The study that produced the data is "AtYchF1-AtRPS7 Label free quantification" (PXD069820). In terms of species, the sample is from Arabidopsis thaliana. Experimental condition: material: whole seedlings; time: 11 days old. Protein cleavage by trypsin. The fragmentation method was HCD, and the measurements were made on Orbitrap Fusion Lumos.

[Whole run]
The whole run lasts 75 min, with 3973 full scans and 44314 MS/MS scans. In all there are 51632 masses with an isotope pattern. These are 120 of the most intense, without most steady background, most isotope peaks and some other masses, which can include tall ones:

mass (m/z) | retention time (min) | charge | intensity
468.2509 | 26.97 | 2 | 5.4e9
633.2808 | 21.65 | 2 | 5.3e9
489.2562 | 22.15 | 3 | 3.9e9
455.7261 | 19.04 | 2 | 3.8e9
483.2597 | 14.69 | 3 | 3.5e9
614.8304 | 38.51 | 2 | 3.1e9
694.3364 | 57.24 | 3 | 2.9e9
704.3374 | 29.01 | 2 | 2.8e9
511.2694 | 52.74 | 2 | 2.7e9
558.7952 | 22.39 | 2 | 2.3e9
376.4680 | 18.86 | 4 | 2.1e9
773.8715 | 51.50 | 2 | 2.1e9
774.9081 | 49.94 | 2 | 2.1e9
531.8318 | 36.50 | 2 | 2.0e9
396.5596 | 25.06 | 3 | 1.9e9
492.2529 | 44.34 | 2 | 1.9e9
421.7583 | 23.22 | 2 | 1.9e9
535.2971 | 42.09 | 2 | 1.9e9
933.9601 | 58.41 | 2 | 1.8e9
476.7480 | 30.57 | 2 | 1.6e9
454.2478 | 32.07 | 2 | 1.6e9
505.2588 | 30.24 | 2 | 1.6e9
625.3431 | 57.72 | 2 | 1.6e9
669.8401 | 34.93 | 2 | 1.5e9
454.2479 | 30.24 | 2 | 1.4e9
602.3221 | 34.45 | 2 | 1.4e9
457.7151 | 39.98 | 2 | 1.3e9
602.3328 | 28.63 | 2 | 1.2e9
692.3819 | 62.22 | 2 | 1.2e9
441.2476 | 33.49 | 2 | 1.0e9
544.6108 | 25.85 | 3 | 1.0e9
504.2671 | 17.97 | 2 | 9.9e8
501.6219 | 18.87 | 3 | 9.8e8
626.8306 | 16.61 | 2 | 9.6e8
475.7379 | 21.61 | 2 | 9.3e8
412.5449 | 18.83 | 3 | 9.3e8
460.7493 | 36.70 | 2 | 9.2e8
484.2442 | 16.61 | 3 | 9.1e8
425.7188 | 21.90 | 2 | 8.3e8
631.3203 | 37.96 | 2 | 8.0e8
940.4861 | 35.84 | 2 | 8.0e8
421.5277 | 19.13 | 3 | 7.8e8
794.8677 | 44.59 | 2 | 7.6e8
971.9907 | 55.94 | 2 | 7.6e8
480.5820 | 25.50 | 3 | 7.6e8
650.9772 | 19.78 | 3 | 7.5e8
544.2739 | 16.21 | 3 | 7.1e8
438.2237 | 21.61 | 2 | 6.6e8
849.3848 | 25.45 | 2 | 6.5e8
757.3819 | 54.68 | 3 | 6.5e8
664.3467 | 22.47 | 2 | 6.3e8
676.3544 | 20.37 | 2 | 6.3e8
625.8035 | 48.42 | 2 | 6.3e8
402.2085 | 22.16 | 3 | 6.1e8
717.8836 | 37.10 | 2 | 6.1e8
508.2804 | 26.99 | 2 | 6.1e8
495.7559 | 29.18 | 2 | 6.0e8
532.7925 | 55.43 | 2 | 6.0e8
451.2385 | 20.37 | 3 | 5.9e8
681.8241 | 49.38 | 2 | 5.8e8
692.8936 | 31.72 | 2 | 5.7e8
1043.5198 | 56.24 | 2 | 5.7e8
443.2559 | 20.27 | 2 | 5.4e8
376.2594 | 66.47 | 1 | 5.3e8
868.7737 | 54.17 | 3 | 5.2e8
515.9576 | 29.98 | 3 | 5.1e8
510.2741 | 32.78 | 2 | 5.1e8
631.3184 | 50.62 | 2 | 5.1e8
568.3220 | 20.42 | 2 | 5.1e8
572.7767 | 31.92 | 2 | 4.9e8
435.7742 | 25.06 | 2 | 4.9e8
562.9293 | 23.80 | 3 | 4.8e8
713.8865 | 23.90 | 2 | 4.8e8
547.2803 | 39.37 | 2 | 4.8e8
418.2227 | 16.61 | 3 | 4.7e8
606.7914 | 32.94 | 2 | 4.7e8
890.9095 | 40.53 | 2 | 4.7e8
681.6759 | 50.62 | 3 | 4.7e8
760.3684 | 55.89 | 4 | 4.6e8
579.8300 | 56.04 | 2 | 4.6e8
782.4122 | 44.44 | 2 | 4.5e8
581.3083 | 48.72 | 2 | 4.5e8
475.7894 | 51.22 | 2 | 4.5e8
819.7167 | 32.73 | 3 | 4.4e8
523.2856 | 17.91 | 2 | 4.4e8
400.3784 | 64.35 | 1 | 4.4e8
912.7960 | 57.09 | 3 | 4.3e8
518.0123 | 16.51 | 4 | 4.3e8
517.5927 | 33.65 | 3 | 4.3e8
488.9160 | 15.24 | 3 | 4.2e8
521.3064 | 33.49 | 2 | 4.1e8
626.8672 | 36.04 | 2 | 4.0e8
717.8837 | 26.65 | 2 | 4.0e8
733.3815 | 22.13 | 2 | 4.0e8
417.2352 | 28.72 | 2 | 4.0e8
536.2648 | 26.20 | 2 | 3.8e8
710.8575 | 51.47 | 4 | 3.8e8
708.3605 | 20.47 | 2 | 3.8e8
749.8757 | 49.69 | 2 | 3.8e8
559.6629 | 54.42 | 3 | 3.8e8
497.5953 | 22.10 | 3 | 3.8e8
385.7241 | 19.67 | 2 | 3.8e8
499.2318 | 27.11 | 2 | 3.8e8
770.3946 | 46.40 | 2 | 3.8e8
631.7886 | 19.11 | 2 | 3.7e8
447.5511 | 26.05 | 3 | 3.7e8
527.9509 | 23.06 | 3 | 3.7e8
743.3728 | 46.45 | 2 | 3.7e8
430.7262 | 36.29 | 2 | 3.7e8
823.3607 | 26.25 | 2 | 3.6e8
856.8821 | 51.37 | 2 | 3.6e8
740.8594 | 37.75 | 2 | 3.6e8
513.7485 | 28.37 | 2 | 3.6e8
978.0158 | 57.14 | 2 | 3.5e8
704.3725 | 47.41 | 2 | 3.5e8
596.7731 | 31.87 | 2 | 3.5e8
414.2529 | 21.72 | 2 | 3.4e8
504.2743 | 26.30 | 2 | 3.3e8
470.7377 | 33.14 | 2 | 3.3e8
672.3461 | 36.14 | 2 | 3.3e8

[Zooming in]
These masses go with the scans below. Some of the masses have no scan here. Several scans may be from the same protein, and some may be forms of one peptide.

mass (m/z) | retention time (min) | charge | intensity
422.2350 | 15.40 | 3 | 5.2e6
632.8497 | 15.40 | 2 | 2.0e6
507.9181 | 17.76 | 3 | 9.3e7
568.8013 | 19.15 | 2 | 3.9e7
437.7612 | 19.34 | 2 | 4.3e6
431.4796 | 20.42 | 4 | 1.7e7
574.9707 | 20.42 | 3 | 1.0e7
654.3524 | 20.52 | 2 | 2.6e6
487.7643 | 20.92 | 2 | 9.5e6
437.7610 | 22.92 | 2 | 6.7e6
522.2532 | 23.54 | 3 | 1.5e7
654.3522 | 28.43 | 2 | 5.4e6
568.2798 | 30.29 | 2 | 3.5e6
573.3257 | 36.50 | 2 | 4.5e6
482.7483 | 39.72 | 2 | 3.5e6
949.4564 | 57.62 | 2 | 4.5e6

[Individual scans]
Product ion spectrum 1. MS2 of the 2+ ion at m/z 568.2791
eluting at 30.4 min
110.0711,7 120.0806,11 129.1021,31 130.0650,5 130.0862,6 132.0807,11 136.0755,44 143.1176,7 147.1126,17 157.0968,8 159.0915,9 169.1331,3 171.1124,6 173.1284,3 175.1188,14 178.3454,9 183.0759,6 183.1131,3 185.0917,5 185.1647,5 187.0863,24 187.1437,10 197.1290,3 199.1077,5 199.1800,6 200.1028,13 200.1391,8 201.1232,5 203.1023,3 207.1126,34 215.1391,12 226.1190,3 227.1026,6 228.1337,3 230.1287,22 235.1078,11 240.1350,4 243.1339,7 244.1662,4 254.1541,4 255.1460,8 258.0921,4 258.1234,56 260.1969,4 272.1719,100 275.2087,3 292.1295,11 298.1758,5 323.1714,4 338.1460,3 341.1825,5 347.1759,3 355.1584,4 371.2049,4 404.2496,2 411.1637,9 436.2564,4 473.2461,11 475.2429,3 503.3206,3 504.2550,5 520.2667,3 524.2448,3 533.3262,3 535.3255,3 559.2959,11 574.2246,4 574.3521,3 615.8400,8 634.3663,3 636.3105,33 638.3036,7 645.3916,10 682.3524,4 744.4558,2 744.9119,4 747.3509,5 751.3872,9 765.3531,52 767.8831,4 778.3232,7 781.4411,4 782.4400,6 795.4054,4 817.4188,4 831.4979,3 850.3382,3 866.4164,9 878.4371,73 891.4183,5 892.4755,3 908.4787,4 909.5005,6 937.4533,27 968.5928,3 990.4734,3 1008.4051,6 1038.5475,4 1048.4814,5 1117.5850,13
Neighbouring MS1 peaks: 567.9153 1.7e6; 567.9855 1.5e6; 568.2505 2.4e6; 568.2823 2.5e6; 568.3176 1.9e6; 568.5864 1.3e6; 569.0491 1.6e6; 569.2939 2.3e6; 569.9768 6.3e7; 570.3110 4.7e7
Leading candidate: AWLEYSNPR
How sure: confident
Source protein: Glutathione synthetase, chloroplastic (GSH2, P46416)
Matched peaks: y1 175.1188; y2 272.1719; y4 473.2461; y5 636.3105; y6 765.3531; y7 878.4371; b2 258.1234; b3 371.2049; y2-NH3 255.1460; y8-NH3^2 524.2448; a2 230.1287; int(LE-CO) 215.1391; int(LE) 243.1339; Y immonium 136.0755; W immonium 159.0915
Apparently also in the isolation window: AQADLYNWR (2+, m/z 568.78): b2 200.1028; y3 475.2429; y4 638.3036; y5 751.3872; y6 866.4164; y7 937.4533

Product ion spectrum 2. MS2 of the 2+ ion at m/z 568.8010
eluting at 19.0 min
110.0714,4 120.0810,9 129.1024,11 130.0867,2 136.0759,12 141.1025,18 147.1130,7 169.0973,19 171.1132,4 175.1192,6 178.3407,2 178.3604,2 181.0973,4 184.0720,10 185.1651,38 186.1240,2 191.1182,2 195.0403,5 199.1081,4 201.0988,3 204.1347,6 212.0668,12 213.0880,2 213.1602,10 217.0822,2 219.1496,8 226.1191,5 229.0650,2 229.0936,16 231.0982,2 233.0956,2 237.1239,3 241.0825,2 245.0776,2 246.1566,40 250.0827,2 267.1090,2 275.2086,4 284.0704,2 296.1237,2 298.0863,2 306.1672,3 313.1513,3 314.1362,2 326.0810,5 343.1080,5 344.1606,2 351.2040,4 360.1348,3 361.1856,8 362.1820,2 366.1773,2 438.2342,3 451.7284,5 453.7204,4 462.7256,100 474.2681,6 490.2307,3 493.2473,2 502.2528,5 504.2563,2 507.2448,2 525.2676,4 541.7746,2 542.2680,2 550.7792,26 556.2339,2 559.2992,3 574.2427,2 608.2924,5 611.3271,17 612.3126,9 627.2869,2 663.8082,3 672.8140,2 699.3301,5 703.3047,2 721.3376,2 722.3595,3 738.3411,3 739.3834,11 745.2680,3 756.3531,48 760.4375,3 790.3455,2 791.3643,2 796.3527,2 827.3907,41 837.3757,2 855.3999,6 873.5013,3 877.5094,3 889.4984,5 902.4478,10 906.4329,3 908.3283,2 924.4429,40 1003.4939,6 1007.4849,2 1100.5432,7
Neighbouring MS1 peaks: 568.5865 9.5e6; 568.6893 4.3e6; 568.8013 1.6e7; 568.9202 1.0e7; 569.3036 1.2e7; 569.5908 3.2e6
Leading candidate: VIPAGSSSSFGK
How sure: confident
Source protein: Small ribosomal subunit protein uS17z (RPS11A, P16181)
Matched peaks: y1 147.1130; y2 204.1347; y3 351.2040; y4 438.2342; y5 525.2676; y7 699.3301; y8 756.3531; y9 827.3907; y10 924.4429; y10^2 462.7256; b2 213.1602; y1-H2O 129.1024; y1-NH3 130.0867; y2-H2O 186.1240; y8-H2O 738.3411; y10-H2O 906.4329; y10-H2O^2 453.7204; a2 185.1651; int(PA-CO) 141.1025; int(PA) 169.0973; int(PAG) 226.1191; int(PAGS) 313.1513; F immonium 120.0810
Apparently also in the isolation window: NNMEDPTYQHIDAR (3+, m/z 568.59): y1 175.1192; b2 229.0936; y2 246.1566; b3 360.1348; y3 361.1856; y4 474.2681; y5 611.3271; y6 739.3834; y7 902.4478; y8 1003.4939; y9 1100.5432

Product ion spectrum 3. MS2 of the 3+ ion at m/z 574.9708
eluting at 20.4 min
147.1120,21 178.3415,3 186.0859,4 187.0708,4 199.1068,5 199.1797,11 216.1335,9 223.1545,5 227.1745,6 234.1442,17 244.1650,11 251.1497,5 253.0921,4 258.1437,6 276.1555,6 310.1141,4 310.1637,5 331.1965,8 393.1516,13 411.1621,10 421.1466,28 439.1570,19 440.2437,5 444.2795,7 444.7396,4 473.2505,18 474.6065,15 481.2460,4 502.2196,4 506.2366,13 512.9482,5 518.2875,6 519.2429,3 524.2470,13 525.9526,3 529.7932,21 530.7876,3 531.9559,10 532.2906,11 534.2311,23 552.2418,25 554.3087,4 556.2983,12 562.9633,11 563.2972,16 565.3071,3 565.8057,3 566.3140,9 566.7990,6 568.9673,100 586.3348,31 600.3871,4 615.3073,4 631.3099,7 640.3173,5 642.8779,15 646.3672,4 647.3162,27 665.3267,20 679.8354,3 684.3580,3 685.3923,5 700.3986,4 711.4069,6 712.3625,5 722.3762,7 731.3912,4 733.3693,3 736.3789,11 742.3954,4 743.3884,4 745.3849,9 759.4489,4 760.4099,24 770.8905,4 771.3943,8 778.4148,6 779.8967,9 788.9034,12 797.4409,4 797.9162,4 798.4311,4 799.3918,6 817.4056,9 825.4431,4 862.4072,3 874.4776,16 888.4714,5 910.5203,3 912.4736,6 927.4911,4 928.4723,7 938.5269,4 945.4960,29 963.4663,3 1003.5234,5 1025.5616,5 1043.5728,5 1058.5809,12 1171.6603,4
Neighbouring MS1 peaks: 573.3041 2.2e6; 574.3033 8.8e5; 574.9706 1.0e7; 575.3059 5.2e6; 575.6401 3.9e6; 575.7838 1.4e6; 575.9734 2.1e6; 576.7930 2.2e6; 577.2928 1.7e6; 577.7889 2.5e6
Leading candidate: EGDHIIIGQC[Carbamidomethyl]RPLSK
How sure: possible
Other candidates: EGDHLIIGQC[Carbamidomethyl]RPLSK (possible)
Source protein: Small ribosomal subunit protein uS17z (RPS11A, P16181)
Matched peaks, taking the likeliest candidate: y1 147.1120; y2 234.1442; y4 444.2795; y5 600.3871; y6 760.4099; y7 888.4714; y7^2 444.7396; y8 945.4960; y8^2 473.2505; y9 1058.5809; y9^2 529.7932; y10 1171.6603; y10^2 586.3348; y11^2 642.8779; y12^2 711.4069; y12^3 474.6065; y13^3 512.9482; y14^2 797.4409; y14^3 531.9559; b2 187.0708; b4 439.1570; b5 552.2418; b6 665.3267; b7 778.4148; b11^2 640.3173; b13^2 745.3849; b14^2 788.9034; y2-H2O 216.1335; y6-H2O 742.3954; y6-NH3 743.3884; y8-H2O 927.4911; y8-NH3 928.4723; b4-H2O 421.1466; b5-H2O 534.2311; b6-H2O 647.3162; b11-H2O^2 631.3099; b12-H2O^2 679.8354; b13-H2O^2 736.3789; b14-H2O^2 779.8967; a4 411.1621; a5 524.2470; precursor-H2O^3 568.9673; int(GQ) 186.0859; int(II-CO) 199.1797; int(HI-CO) 223.1545; int(II) 227.1745; int(HI) 251.1497; int(DH) 253.0921; int(GDH) 310.1141; int(GQC[Carbamidomethyl]R) 502.2196; y14^3 iso1 532.2906

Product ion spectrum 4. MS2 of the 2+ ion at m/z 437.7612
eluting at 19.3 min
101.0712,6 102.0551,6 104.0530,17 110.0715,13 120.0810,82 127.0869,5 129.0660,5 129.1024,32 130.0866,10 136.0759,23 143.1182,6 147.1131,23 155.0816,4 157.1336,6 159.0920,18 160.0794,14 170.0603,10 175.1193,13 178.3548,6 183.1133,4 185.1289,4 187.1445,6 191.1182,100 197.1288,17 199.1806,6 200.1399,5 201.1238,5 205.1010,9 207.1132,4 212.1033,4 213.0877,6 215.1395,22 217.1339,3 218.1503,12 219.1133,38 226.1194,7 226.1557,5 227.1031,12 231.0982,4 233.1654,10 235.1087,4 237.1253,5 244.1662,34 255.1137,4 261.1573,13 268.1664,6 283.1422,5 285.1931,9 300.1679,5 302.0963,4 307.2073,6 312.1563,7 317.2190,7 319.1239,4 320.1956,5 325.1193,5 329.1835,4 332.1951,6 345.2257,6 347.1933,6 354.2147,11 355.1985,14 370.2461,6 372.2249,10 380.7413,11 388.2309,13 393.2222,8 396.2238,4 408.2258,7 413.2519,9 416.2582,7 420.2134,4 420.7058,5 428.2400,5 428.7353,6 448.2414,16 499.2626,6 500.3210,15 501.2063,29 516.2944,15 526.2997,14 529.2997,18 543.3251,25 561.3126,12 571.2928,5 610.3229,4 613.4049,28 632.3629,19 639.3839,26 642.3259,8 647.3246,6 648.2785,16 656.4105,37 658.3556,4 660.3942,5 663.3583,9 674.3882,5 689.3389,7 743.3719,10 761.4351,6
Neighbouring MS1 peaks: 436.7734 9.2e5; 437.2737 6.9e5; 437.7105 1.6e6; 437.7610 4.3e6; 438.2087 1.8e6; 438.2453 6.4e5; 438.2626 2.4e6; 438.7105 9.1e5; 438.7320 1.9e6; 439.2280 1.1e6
Leading candidate: AFLK[Carbamyl]QPK
How sure: probable
Source protein: Small ribosomal subunit protein uS17z (RPS11A, P16181) (or a close relative)
Matched peaks: y1 147.1131; y2 244.1662; y3 372.2249; y4 543.3251; y5 656.4105; b2 219.1133; b3 332.1951; y1-H2O 129.1024; y1-NH3 130.0866; y2-H2O 226.1557; y3-H2O 354.2147; y3-NH3 355.1985; y4-NH3 526.2997; y5-NH3 639.3839; y5-NH3^2 320.1956; a2 191.1182; int(LK[Carbamyl]Q) 413.2519; Q immonium 101.0712; F immonium 120.0810

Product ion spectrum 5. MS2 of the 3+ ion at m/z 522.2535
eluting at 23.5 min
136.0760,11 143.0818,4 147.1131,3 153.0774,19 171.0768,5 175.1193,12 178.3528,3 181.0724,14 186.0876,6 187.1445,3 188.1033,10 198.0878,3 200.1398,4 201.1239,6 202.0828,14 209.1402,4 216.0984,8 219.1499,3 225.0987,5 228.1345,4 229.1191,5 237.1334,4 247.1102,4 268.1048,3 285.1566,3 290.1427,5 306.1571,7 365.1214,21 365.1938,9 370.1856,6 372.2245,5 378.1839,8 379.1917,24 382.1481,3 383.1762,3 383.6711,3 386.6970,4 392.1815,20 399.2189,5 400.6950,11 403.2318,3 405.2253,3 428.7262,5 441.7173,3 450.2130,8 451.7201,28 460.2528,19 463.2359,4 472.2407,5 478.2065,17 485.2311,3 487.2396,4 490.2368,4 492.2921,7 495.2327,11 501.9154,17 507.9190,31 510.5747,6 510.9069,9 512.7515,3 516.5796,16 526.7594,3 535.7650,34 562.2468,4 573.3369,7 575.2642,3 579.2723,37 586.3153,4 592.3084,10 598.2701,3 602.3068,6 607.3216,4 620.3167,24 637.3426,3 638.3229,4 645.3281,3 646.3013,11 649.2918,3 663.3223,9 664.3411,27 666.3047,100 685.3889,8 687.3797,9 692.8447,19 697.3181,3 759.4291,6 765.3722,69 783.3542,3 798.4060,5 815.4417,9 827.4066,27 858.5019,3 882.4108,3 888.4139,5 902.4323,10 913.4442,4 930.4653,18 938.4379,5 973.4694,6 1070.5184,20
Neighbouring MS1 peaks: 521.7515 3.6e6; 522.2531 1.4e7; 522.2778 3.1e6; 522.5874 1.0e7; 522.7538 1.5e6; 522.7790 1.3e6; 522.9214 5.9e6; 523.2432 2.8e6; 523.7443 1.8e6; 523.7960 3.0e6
Leading candidate: [Carbamyl]-HSNIPAHVSPC[Carbamidomethyl]FR
How sure: probable
Source protein: Small ribosomal subunit protein uS17z (RPS11A, P16181) (or a close relative)
Matched peaks: y1 175.1193; y4 579.2723; y4^2 290.1427; y5 666.3047; y6 765.3722; y7 902.4323; y7^2 451.7201; y8 973.4694; y8^2 487.2396; y9 1070.5184; y9^2 535.7650; y10^2 592.3084; y12^2 692.8447; b1 181.0724; b2 268.1048; b3 382.1481; b4 495.2327; b6 663.3223; b7^2 400.6950; y4-NH3 562.2468; y9-H2O^2 526.7594; b3-NH3 365.1214; b4-NH3 478.2065; b5-NH3 575.2642; b6-NH3 646.3013; b7-NH3 783.3542; b7-NH3^2 392.1815; b8-NH3^2 441.7173; b9-NH3^2 485.2311; a1 153.0774; precursor-NH3^3 516.5796; int(NI-CO) 200.1398; int(SN) 202.0828; int(HV-CO) 209.1402; int(NI) 228.1345; int(HV) 237.1334; int(PAH) 306.1571; int(PAHV) 405.2253

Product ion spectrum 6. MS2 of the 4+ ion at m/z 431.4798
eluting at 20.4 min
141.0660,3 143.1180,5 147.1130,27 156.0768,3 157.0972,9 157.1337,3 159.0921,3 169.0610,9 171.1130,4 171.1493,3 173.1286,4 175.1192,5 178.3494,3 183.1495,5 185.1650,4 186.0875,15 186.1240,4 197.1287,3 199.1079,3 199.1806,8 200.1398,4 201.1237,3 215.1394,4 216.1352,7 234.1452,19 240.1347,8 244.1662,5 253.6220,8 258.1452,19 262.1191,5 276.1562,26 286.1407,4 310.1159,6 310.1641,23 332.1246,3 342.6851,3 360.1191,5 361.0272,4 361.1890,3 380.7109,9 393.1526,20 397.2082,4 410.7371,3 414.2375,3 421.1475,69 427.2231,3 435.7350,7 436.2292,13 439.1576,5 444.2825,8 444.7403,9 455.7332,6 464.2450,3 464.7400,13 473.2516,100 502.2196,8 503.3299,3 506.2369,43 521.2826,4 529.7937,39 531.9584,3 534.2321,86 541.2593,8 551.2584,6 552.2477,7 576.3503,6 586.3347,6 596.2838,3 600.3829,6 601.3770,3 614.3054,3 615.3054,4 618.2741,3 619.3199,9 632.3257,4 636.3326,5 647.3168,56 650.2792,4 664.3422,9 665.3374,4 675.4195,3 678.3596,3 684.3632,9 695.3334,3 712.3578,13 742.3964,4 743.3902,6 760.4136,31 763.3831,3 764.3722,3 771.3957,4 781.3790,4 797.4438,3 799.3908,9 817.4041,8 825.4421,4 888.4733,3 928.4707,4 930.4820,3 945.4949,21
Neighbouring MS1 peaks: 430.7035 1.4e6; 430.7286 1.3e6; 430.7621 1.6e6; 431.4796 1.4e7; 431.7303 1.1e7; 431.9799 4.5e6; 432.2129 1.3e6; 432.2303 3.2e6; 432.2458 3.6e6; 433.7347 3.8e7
Leading candidate: EGDHIIIGQC[Carbamidomethyl]RPLSK
How sure: possible
Other candidates: EGDHLIIGQC[Carbamidomethyl]RPLSK (possible)
Source protein: Small ribosomal subunit protein uS17z (RPS11A, P16181)
Matched peaks, taking the likeliest candidate: y1 147.1130; y2 234.1452; y4 444.2825; y5 600.3829; y6 760.4136; y6^2 380.7109; y7 888.4733; y7^2 444.7403; y8 945.4949; y8^2 473.2516; y9^2 529.7937; y10^2 586.3347; y14^3 531.9584; b4 439.1576; b5 552.2477; y2-H2O 216.1352; y6-NH3 743.3902; y7-H2O^2 435.7350; y7-NH3^2 436.2292; y8-NH3 928.4707; y8-H2O^2 464.2450; y8-NH3^2 464.7400; y9-NH3^2 521.2826; b2-H2O 169.0610; b4-H2O 421.1475; b5-H2O 534.2321; b6-H2O 647.3168; precursor-NH3^4 427.2231; int(IG-CO) 143.1180; int(IG) 171.1130; int(LS-CO) 173.1286; int(GQ) 186.0875; int(LS) 201.1237; int(GDH) 310.1159; int(GQC[Carbamidomethyl]R) 502.2196

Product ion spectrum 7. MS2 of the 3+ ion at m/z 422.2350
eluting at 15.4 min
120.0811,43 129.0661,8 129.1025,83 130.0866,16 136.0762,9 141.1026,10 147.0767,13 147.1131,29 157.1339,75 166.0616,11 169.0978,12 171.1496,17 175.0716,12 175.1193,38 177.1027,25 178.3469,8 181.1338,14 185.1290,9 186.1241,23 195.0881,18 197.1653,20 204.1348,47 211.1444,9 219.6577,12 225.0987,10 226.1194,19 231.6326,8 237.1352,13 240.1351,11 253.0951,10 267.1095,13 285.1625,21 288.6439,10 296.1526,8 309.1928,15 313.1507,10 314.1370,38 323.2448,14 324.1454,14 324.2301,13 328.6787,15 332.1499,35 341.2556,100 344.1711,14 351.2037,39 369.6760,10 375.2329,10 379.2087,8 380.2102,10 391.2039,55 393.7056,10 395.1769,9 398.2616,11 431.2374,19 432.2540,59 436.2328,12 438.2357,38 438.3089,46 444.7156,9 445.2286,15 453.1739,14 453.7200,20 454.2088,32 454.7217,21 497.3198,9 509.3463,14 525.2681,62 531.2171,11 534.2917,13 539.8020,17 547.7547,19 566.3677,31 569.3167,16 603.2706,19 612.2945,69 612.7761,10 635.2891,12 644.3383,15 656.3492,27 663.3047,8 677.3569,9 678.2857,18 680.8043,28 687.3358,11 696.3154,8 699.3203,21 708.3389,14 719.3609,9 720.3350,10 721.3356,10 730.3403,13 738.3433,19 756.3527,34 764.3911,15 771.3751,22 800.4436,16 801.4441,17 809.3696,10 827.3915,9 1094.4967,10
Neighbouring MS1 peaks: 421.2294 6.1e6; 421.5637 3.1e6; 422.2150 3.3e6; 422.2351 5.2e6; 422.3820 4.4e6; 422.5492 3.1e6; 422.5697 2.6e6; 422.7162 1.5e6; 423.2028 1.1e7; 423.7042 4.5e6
Compared with scan 2, the neutral mass is about 128.10 Da heavier. The peaks in common include scan 2's y1, y2, y3, y4, y5, y8 and y9. Moved by the same mass: scan 2's b2 to 341.2556 (b3 here).
Leading candidate: KVIPAGSSSSFGK
How sure: confident
Source protein: Small ribosomal subunit protein uS17z (RPS11A, P16181)
Matched peaks: y1 147.1131; y2 204.1348; y3 351.2037; y4 438.2357; y5 525.2681; y6 612.2945; y8 756.3527; y9 827.3915; b3 341.2556; b4 438.3089; b4^2 219.6577; b5 509.3463; b6 566.3677; y1-H2O 129.1025; y1-NH3 130.0866; y2-H2O 186.1241; y8-H2O 738.3433; y8-H2O^2 369.6760; y10-H2O^2 453.7200; y10-NH3^2 454.2088; b2-NH3 211.1444; b3-H2O 323.2448; b3-NH3 324.2301; int(PAG) 226.1194; int(PAGS) 313.1507; F immonium 120.0811

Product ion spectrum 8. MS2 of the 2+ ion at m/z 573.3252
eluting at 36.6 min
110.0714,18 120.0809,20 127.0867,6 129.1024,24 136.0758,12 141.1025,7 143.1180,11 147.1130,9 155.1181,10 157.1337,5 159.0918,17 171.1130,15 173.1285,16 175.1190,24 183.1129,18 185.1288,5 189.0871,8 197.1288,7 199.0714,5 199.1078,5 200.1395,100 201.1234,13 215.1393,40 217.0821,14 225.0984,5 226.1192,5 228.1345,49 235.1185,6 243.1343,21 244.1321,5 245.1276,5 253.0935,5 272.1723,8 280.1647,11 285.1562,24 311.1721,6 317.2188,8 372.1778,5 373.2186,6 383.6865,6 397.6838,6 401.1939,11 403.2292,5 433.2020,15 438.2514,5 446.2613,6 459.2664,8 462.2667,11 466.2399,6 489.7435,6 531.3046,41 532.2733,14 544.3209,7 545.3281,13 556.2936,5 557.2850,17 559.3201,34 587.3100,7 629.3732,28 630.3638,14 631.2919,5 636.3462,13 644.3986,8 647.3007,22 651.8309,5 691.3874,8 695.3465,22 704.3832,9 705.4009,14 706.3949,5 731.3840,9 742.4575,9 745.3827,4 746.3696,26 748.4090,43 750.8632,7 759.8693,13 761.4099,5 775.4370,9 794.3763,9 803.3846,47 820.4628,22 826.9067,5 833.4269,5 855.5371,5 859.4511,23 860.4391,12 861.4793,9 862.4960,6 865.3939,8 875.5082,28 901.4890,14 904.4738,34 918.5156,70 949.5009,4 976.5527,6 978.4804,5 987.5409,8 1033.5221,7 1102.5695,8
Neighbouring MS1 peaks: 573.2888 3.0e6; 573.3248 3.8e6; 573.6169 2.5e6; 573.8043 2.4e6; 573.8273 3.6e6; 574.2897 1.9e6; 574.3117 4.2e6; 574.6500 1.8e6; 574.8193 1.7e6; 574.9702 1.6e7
Leading candidate: NIGLGFK[Carbamyl]TPR
How sure: probable
Source protein: Small ribosomal subunit protein uS17z (RPS11A, P16181) (or a close relative)
Matched peaks: y1 175.1190; y2 272.1723; y3 373.2186; y4 544.3209; y5 691.3874; y6 748.4090; y8 918.5156; b2 228.1345; b3 285.1562; y6-NH3 731.3840; y8-NH3 901.4890; a2 200.1395; F immonium 120.0809

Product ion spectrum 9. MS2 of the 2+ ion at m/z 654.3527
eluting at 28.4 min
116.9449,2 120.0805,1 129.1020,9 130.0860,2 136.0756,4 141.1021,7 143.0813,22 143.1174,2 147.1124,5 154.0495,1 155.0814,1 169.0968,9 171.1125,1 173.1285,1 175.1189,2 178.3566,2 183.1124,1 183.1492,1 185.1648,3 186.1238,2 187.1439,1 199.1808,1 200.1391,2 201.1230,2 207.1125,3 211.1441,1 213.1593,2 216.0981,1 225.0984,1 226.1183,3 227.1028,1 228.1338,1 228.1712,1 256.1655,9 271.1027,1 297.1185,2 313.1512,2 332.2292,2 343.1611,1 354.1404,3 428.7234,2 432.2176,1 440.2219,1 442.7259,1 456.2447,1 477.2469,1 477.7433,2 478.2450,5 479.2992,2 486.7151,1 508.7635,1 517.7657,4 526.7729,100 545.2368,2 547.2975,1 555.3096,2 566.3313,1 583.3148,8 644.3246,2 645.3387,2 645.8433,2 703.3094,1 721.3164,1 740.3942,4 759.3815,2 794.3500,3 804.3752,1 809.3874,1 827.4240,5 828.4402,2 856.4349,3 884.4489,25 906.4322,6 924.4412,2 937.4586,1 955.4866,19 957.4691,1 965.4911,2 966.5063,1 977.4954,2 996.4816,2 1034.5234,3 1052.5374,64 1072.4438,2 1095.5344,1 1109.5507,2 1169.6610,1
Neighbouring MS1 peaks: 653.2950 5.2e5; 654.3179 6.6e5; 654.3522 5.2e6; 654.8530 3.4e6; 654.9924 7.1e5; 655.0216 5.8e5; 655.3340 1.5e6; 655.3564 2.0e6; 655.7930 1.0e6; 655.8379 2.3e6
Leading candidate: [Carbamyl]-VIPAGSSSSFGKK
How sure: probable
Source protein: Small ribosomal subunit protein uS17z (RPS11A, P16181)
Matched peaks: y1 147.1124; y3 332.2292; y4 479.2992; y5 566.3313; y7 740.3942; y8 827.4240; y9 884.4489; y9^2 442.7259; y10 955.4866; y10^2 478.2450; y11 1052.5374; y11^2 526.7729; y12^2 583.3148; b1 143.0813; b2 256.1655; y1-H2O 129.1020; y1-NH3 130.0860; y11-H2O 1034.5234; y11-H2O^2 517.7657; a2 228.1712; precursor-H2O^2 645.3387; precursor-NH3^2 645.8433; int(PA-CO) 141.1021; int(PA) 169.0968; int(IP-CO) 183.1492; int(GK) 186.1238; int(IP) 211.1441; int(AGS) 216.0981; int(PAG) 226.1183; int(PAGS) 313.1512; F immonium 120.0805

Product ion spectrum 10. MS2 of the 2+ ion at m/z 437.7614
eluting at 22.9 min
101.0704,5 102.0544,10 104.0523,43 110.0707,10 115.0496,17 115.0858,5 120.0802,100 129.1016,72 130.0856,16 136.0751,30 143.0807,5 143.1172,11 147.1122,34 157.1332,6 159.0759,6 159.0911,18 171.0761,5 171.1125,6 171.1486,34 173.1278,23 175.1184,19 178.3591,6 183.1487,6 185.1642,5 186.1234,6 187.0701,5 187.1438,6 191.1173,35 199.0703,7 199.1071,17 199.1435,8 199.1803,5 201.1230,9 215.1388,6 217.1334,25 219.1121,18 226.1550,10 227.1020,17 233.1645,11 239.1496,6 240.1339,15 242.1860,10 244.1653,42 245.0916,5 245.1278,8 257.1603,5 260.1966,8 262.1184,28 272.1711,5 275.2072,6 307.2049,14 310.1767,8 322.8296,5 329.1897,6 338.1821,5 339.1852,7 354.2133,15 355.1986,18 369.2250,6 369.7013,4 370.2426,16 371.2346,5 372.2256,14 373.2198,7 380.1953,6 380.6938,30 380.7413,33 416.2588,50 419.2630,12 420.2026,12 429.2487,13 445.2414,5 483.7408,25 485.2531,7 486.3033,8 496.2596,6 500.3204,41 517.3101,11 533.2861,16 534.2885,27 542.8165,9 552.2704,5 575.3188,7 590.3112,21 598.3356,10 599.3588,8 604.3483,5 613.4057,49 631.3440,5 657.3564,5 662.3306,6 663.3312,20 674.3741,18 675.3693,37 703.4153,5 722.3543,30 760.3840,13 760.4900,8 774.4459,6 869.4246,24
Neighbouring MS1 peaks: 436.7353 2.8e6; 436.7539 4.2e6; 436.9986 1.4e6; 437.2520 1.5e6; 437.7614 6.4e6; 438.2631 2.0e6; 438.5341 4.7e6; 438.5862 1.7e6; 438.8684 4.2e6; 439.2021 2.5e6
The same precursor as scan 4, but 4 min later. A modification may sit on another residue here, which would move the fragments between the two sites. Shared peaks include scan 4's y1, y2 and y3.
Leading candidate: [Carbamyl]-AFLKQPK
How sure: probable
Source protein: Small ribosomal subunit protein uS17z (RPS11A, P16181) (or a close relative)
Matched peaks: y1 147.1122; y2 244.1653; y3 372.2256; y4 500.3204; y5 613.4057; y5^2 307.2049; y6^2 380.7413; b1 115.0496; b2 262.1184; b5 631.3440; y1-H2O 129.1016; y1-NH3 130.0856; y2-H2O 226.1550; y3-H2O 354.2133; y3-NH3 355.1986; precursor-NH3^2 429.2487; int(LKQ) 370.2426; int(FLKQ) 517.3101; Q immonium 101.0704; F immonium 120.0802

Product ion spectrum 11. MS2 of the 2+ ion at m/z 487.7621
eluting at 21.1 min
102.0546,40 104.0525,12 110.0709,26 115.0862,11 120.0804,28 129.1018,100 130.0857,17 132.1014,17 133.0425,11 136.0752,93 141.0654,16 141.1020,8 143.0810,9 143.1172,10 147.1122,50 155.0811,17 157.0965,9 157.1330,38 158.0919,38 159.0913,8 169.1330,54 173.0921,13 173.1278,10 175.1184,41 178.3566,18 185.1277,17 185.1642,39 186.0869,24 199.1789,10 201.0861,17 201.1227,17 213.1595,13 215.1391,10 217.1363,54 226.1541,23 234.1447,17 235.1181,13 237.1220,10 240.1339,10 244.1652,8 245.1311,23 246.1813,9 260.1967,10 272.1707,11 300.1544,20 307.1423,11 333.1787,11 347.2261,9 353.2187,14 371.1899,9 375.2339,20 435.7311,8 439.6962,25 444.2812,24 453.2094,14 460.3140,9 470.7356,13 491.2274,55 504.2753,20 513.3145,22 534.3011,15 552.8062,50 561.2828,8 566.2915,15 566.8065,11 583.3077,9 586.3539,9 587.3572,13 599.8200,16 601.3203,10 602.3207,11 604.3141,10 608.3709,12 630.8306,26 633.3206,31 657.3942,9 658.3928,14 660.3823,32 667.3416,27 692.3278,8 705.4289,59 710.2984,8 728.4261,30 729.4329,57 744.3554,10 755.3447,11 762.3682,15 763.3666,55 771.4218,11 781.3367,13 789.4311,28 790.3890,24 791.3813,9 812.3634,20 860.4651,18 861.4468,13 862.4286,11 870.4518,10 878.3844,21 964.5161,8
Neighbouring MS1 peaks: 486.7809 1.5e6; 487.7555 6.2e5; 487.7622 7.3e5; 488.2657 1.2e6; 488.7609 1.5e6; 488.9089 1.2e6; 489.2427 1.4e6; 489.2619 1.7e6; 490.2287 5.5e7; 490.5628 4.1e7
Leading candidate: NAEAELLSK
How sure: probable
Source protein: Uncharacterized protein At1g32220, chloroplastic (At1g32220, Q9FVR6)
Matched peaks: y1 147.1122; y2 234.1447; y3 347.2261; y4 460.3140; y6 660.3823; y7 789.4311; y8 860.4651; b2 186.0869; y1-H2O 129.1018; y1-NH3 130.0857; y7-H2O 771.4218; a2 158.0919; E immonium 102.0546

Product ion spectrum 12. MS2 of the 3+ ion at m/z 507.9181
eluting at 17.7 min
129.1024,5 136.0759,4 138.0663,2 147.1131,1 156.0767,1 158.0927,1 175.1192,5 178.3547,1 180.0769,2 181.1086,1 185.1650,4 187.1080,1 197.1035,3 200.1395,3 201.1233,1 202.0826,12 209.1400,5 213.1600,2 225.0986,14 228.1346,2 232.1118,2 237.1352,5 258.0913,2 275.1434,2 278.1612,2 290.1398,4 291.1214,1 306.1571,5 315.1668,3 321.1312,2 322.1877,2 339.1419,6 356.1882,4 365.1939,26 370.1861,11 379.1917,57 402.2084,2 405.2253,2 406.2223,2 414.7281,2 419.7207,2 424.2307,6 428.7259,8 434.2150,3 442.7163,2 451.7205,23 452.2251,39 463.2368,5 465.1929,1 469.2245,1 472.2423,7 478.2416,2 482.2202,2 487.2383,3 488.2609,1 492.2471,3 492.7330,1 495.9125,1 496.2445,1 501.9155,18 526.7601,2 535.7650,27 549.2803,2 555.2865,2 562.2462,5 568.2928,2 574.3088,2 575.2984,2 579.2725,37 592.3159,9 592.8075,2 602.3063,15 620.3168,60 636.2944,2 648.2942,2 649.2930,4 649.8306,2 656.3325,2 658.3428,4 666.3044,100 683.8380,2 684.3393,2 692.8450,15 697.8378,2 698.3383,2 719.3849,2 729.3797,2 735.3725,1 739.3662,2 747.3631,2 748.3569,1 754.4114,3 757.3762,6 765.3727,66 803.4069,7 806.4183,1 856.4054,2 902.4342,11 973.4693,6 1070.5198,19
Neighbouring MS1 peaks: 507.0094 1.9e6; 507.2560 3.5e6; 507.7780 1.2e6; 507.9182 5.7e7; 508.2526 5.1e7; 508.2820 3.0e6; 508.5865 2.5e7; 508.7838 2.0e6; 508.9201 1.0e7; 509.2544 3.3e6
Relative to scan 5, this peptide measures about 43.01 Da lighter. Shared peaks include that scan's y6, y7, y7^2, y8, y8^2, y9, y9^2 and y12^2. Moved by the same mass, divided by the ion's charge: scan 5's b2 to 225.0986, b3 to 339.1419, b4 to 452.2251, b6 to 620.3168, b7^2 to 379.1917.
Leading candidate: HSNIPAHVSPC[Carbamidomethyl]FR
How sure: confident
Source protein: Small ribosomal subunit protein uS17z (RPS11A, P16181) (or a close relative)
Matched peaks: y1 175.1192; y2 322.1877; y3 482.2202; y4 579.2725; y4^2 290.1398; y5 666.3044; y6 765.3727; y7 902.4342; y7^2 451.7205; y8 973.4693; y8^2 487.2383; y9 1070.5198; y9^2 535.7650; y12^2 692.8450; b2 225.0986; b3 339.1419; b4 452.2251; b5 549.2803; b5^2 275.1434; b6 620.3168; b7 757.3762; b7^2 379.1917; b8^2 428.7259; b9^2 472.2423; y1-NH3 158.0927; y3-NH3 465.1929; y4-NH3 562.2462; y5-H2O 648.2942; y6-H2O 747.3631; y7-H2O^2 442.7163; y9-H2O^2 526.7601; y12-H2O^2 683.8380; b3-H2O 321.1312; b4-H2O 434.2150; b6-H2O 602.3063; b7-H2O 739.3662; b7-H2O^2 370.1861; b8-H2O^2 419.7207; b9-H2O^2 463.2368; a2 197.1035; a4 424.2307; a7 729.3797; precursor-H2O^3 501.9155; int(VS) 187.1080; int(NI-CO) 200.1395; int(SN) 202.0826; int(HV-CO) 209.1400; int(NI) 228.1346; int(HV) 237.1352; int(PC[Carbamidomethyl]) 258.0913; int(PAH) 306.1571; int(SNI) 315.1668; int(PAHV) 405.2253; y12-H2O^2 iso1 684.3393

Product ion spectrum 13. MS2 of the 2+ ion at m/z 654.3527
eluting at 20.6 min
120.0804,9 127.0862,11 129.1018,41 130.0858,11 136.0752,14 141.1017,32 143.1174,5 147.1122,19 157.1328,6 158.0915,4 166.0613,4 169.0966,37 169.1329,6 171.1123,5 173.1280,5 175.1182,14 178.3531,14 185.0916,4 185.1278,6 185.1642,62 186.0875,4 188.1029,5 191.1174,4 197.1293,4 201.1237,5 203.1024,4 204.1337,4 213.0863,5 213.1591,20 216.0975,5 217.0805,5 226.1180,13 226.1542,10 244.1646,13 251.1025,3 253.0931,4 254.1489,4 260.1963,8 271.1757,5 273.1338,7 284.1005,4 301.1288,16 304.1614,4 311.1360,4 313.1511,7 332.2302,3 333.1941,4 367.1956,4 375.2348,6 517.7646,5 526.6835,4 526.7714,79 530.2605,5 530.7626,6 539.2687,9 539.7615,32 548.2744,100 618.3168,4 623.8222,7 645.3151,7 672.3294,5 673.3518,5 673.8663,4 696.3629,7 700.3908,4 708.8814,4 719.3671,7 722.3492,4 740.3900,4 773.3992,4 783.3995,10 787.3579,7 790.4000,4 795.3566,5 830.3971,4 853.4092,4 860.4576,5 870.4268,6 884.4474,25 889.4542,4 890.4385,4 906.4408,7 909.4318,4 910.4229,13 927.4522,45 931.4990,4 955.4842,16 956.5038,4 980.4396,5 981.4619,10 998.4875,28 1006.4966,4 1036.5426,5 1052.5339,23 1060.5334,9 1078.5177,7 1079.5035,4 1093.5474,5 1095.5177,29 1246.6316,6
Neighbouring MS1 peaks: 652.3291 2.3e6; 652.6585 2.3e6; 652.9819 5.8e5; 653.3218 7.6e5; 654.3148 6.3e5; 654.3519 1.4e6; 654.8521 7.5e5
Relative to scan 2, this peptide measures about 171.10 Da heavier. The peaks in common include that scan's b2 and y1. Moved by the same mass: that scan's y2 to 375.2348 (y3 here), y5 to 696.3629 (y6 here), y7 to 870.4268 (y8 here), y8 to 927.4522 (y9 here), y9 to 998.4875 (y10 here).
Leading candidate: VIPAGSSSSFGK[Carbamyl]K
How sure: probable
Source protein: Small ribosomal subunit protein uS17z (RPS11A, P16181)
Matched peaks: y1 147.1122; y3 375.2348; y6 696.3629; y7 783.3995; y8 870.4268; y9 927.4522; y10 998.4875; y11^2 548.2744; b2 213.1591; y1-H2O 129.1018; y1-NH3 130.0858; y8-NH3 853.4092; y9-H2O 909.4318; y9-NH3 910.4229; y10-NH3 981.4619; y11-NH3 1078.5177; y11-H2O^2 539.2687; y11-NH3^2 539.7615; a2 185.1642; int(AGS) 216.0975; int(PAG) 226.1180; int(PAGS) 313.1511; F immonium 120.0804

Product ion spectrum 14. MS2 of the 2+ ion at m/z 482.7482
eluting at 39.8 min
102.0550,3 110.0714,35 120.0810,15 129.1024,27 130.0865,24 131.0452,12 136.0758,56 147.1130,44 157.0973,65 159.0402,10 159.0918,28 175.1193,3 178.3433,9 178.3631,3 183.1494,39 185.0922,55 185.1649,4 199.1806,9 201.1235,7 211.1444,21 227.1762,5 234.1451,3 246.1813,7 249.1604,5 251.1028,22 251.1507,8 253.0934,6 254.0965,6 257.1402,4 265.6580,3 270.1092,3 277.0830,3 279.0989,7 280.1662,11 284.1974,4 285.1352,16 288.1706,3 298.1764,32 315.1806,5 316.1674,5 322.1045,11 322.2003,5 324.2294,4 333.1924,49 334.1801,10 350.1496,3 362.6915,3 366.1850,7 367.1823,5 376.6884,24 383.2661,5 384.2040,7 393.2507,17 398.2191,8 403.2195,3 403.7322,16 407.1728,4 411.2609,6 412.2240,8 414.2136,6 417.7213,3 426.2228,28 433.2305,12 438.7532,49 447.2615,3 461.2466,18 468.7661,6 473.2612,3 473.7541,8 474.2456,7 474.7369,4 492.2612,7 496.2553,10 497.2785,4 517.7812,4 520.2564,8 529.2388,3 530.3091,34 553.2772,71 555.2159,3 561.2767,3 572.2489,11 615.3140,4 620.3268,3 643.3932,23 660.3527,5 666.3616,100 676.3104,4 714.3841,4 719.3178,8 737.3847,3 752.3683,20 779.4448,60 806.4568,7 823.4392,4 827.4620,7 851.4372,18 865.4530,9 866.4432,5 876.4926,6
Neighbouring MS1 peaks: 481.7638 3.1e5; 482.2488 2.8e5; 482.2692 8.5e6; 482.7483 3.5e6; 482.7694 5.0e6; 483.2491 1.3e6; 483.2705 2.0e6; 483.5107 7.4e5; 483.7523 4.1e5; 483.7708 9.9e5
Leading candidate: [Carbamyl]-DYLHFVK
How sure: likely
Source protein: Small ribosomal subunit protein uS17z (RPS11A, P16181) (or a close relative), if the peptide is right
Matched peaks: y1 147.1130; y2 246.1813; y3 393.2507; y4 530.3091; y4^2 265.6580; y5 643.3932; y5^2 322.2003; y6 806.4568; y6^2 403.7322; b1 159.0402; b2 322.1045; b4 572.2489; b5 719.3178; y1-H2O 129.1024; y1-NH3 130.0865; a1 131.0452; int(HFV) 384.2040; int(LHF) 398.2191; int(YLH) 414.2136; H immonium 110.0714; F immonium 120.0810; Y immonium 136.0758

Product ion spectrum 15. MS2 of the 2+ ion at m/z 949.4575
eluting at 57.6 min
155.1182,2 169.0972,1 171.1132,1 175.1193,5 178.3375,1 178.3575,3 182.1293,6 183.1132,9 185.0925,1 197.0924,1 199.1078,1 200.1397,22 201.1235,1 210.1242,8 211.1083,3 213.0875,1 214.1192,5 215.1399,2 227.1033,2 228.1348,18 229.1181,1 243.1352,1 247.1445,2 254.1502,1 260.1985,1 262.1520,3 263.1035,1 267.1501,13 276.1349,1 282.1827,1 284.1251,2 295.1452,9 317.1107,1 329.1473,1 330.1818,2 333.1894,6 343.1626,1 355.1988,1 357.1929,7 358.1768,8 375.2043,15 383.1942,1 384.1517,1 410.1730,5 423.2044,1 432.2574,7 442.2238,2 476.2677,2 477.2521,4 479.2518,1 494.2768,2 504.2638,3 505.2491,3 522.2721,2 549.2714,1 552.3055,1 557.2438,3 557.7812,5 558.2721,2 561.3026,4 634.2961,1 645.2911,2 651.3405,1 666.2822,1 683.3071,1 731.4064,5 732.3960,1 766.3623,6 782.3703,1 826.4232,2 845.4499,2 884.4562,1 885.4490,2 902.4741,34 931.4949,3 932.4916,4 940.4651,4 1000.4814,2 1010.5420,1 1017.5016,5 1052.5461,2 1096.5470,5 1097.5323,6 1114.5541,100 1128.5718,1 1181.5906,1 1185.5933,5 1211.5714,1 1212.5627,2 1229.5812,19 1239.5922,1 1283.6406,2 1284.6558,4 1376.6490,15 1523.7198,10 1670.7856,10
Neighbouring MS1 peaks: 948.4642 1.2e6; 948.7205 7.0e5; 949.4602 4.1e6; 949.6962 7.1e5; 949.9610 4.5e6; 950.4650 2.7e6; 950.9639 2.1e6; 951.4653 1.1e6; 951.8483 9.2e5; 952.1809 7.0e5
Leading candidate: QVFFFDPDGNGLEVASR
How sure: confident
Source protein: hypothetical protein (AXX17_At2g28390, A0A178VM32)
Matched peaks: y1 175.1193; y2 262.1520; y3 333.1894; y4 432.2574; y5 561.3026; y7 731.4064; y8 845.4499; y9 902.4741; y10 1017.5016; y11 1114.5541; y11^2 557.7812; y12 1229.5812; y13 1376.6490; y14 1523.7198; y15 1670.7856; b2 228.1348; b3 375.2043; b4 522.2721; y9-H2O 884.4562; y9-NH3 885.4490; y10-NH3 1000.4814; y11-H2O 1096.5470; y11-NH3 1097.5323; y11-NH3^2 549.2714; y12-H2O 1211.5714; y12-NH3 1212.5627; b2-H2O 210.1242; b2-NH3 211.1083; b3-H2O 357.1929; b3-NH3 358.1768; b4-H2O 504.2638; b4-NH3 505.2491; b6-H2O 766.3623; a2 200.1397; a4 494.2768; int(GL) 171.1132; int(DP-CO) 185.0925; int(EV-CO) 201.1235; int(DP) 213.0875; int(LE-CO) 215.1399; int(EV) 229.1181; int(LE) 243.1352; int(VF) 247.1445; int(FD) 263.1035; int(FF-CO) 267.1501; int(FF) 295.1452; int(PDGN) 384.1517; int(FFD) 410.1730; int(FFFD) 557.2438

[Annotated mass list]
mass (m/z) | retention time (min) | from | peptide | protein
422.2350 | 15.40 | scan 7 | KVIPAGSSSSFGK | RPS11A
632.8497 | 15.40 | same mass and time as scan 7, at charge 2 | KVIPAGSSSSFGK | RPS11A
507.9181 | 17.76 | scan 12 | HSNIPAHVSPC[Carbamidomethyl]FR | RPS11A (or a close relative)
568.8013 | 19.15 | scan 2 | VIPAGSSSSFGK | RPS11A
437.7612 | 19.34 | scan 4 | AFLK[Carbamyl]QPK | RPS11A (or a close relative)
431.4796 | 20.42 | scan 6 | EGDHIIIGQC[Carbamidomethyl]RPLSK (I or L uncertain) | RPS11A
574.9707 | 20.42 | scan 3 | EGDHIIIGQC[Carbamidomethyl]RPLSK (I or L uncertain) | RPS11A
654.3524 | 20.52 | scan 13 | VIPAGSSSSFGK[Carbamyl]K | RPS11A
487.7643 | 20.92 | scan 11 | NAEAELLSK | At1g32220
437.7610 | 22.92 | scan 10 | [Carbamyl]-AFLKQPK | RPS11A (or a close relative)
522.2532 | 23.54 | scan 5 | [Carbamyl]-HSNIPAHVSPC[Carbamidomethyl]FR | RPS11A (or a close relative)
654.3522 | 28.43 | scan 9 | [Carbamyl]-VIPAGSSSSFGKK | RPS11A
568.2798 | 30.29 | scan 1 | AWLEYSNPR | GSH2
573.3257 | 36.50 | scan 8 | NIGLGFK[Carbamyl]TPR | RPS11A (or a close relative)
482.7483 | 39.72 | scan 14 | [Carbamyl]-DYLHFVK (uncertain) | RPS11A (or a close relative), if the peptide is right
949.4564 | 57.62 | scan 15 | QVFFFDPDGNGLEVASR | hypothetical protein (A0A178VM32)

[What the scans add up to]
- Scans 2, 3, 4, 5, 6, 7, 8, 9, 10, 12 and 13: 7 peptides of Small ribosomal subunit protein uS17z (RPS11A, P16181). These scans cover residues 8-14, 38-47, 105-117, 120-134 and 142-155 of its 160 residues. 3 of the peptides could also come from a close relative. Scan 14 may belong here too.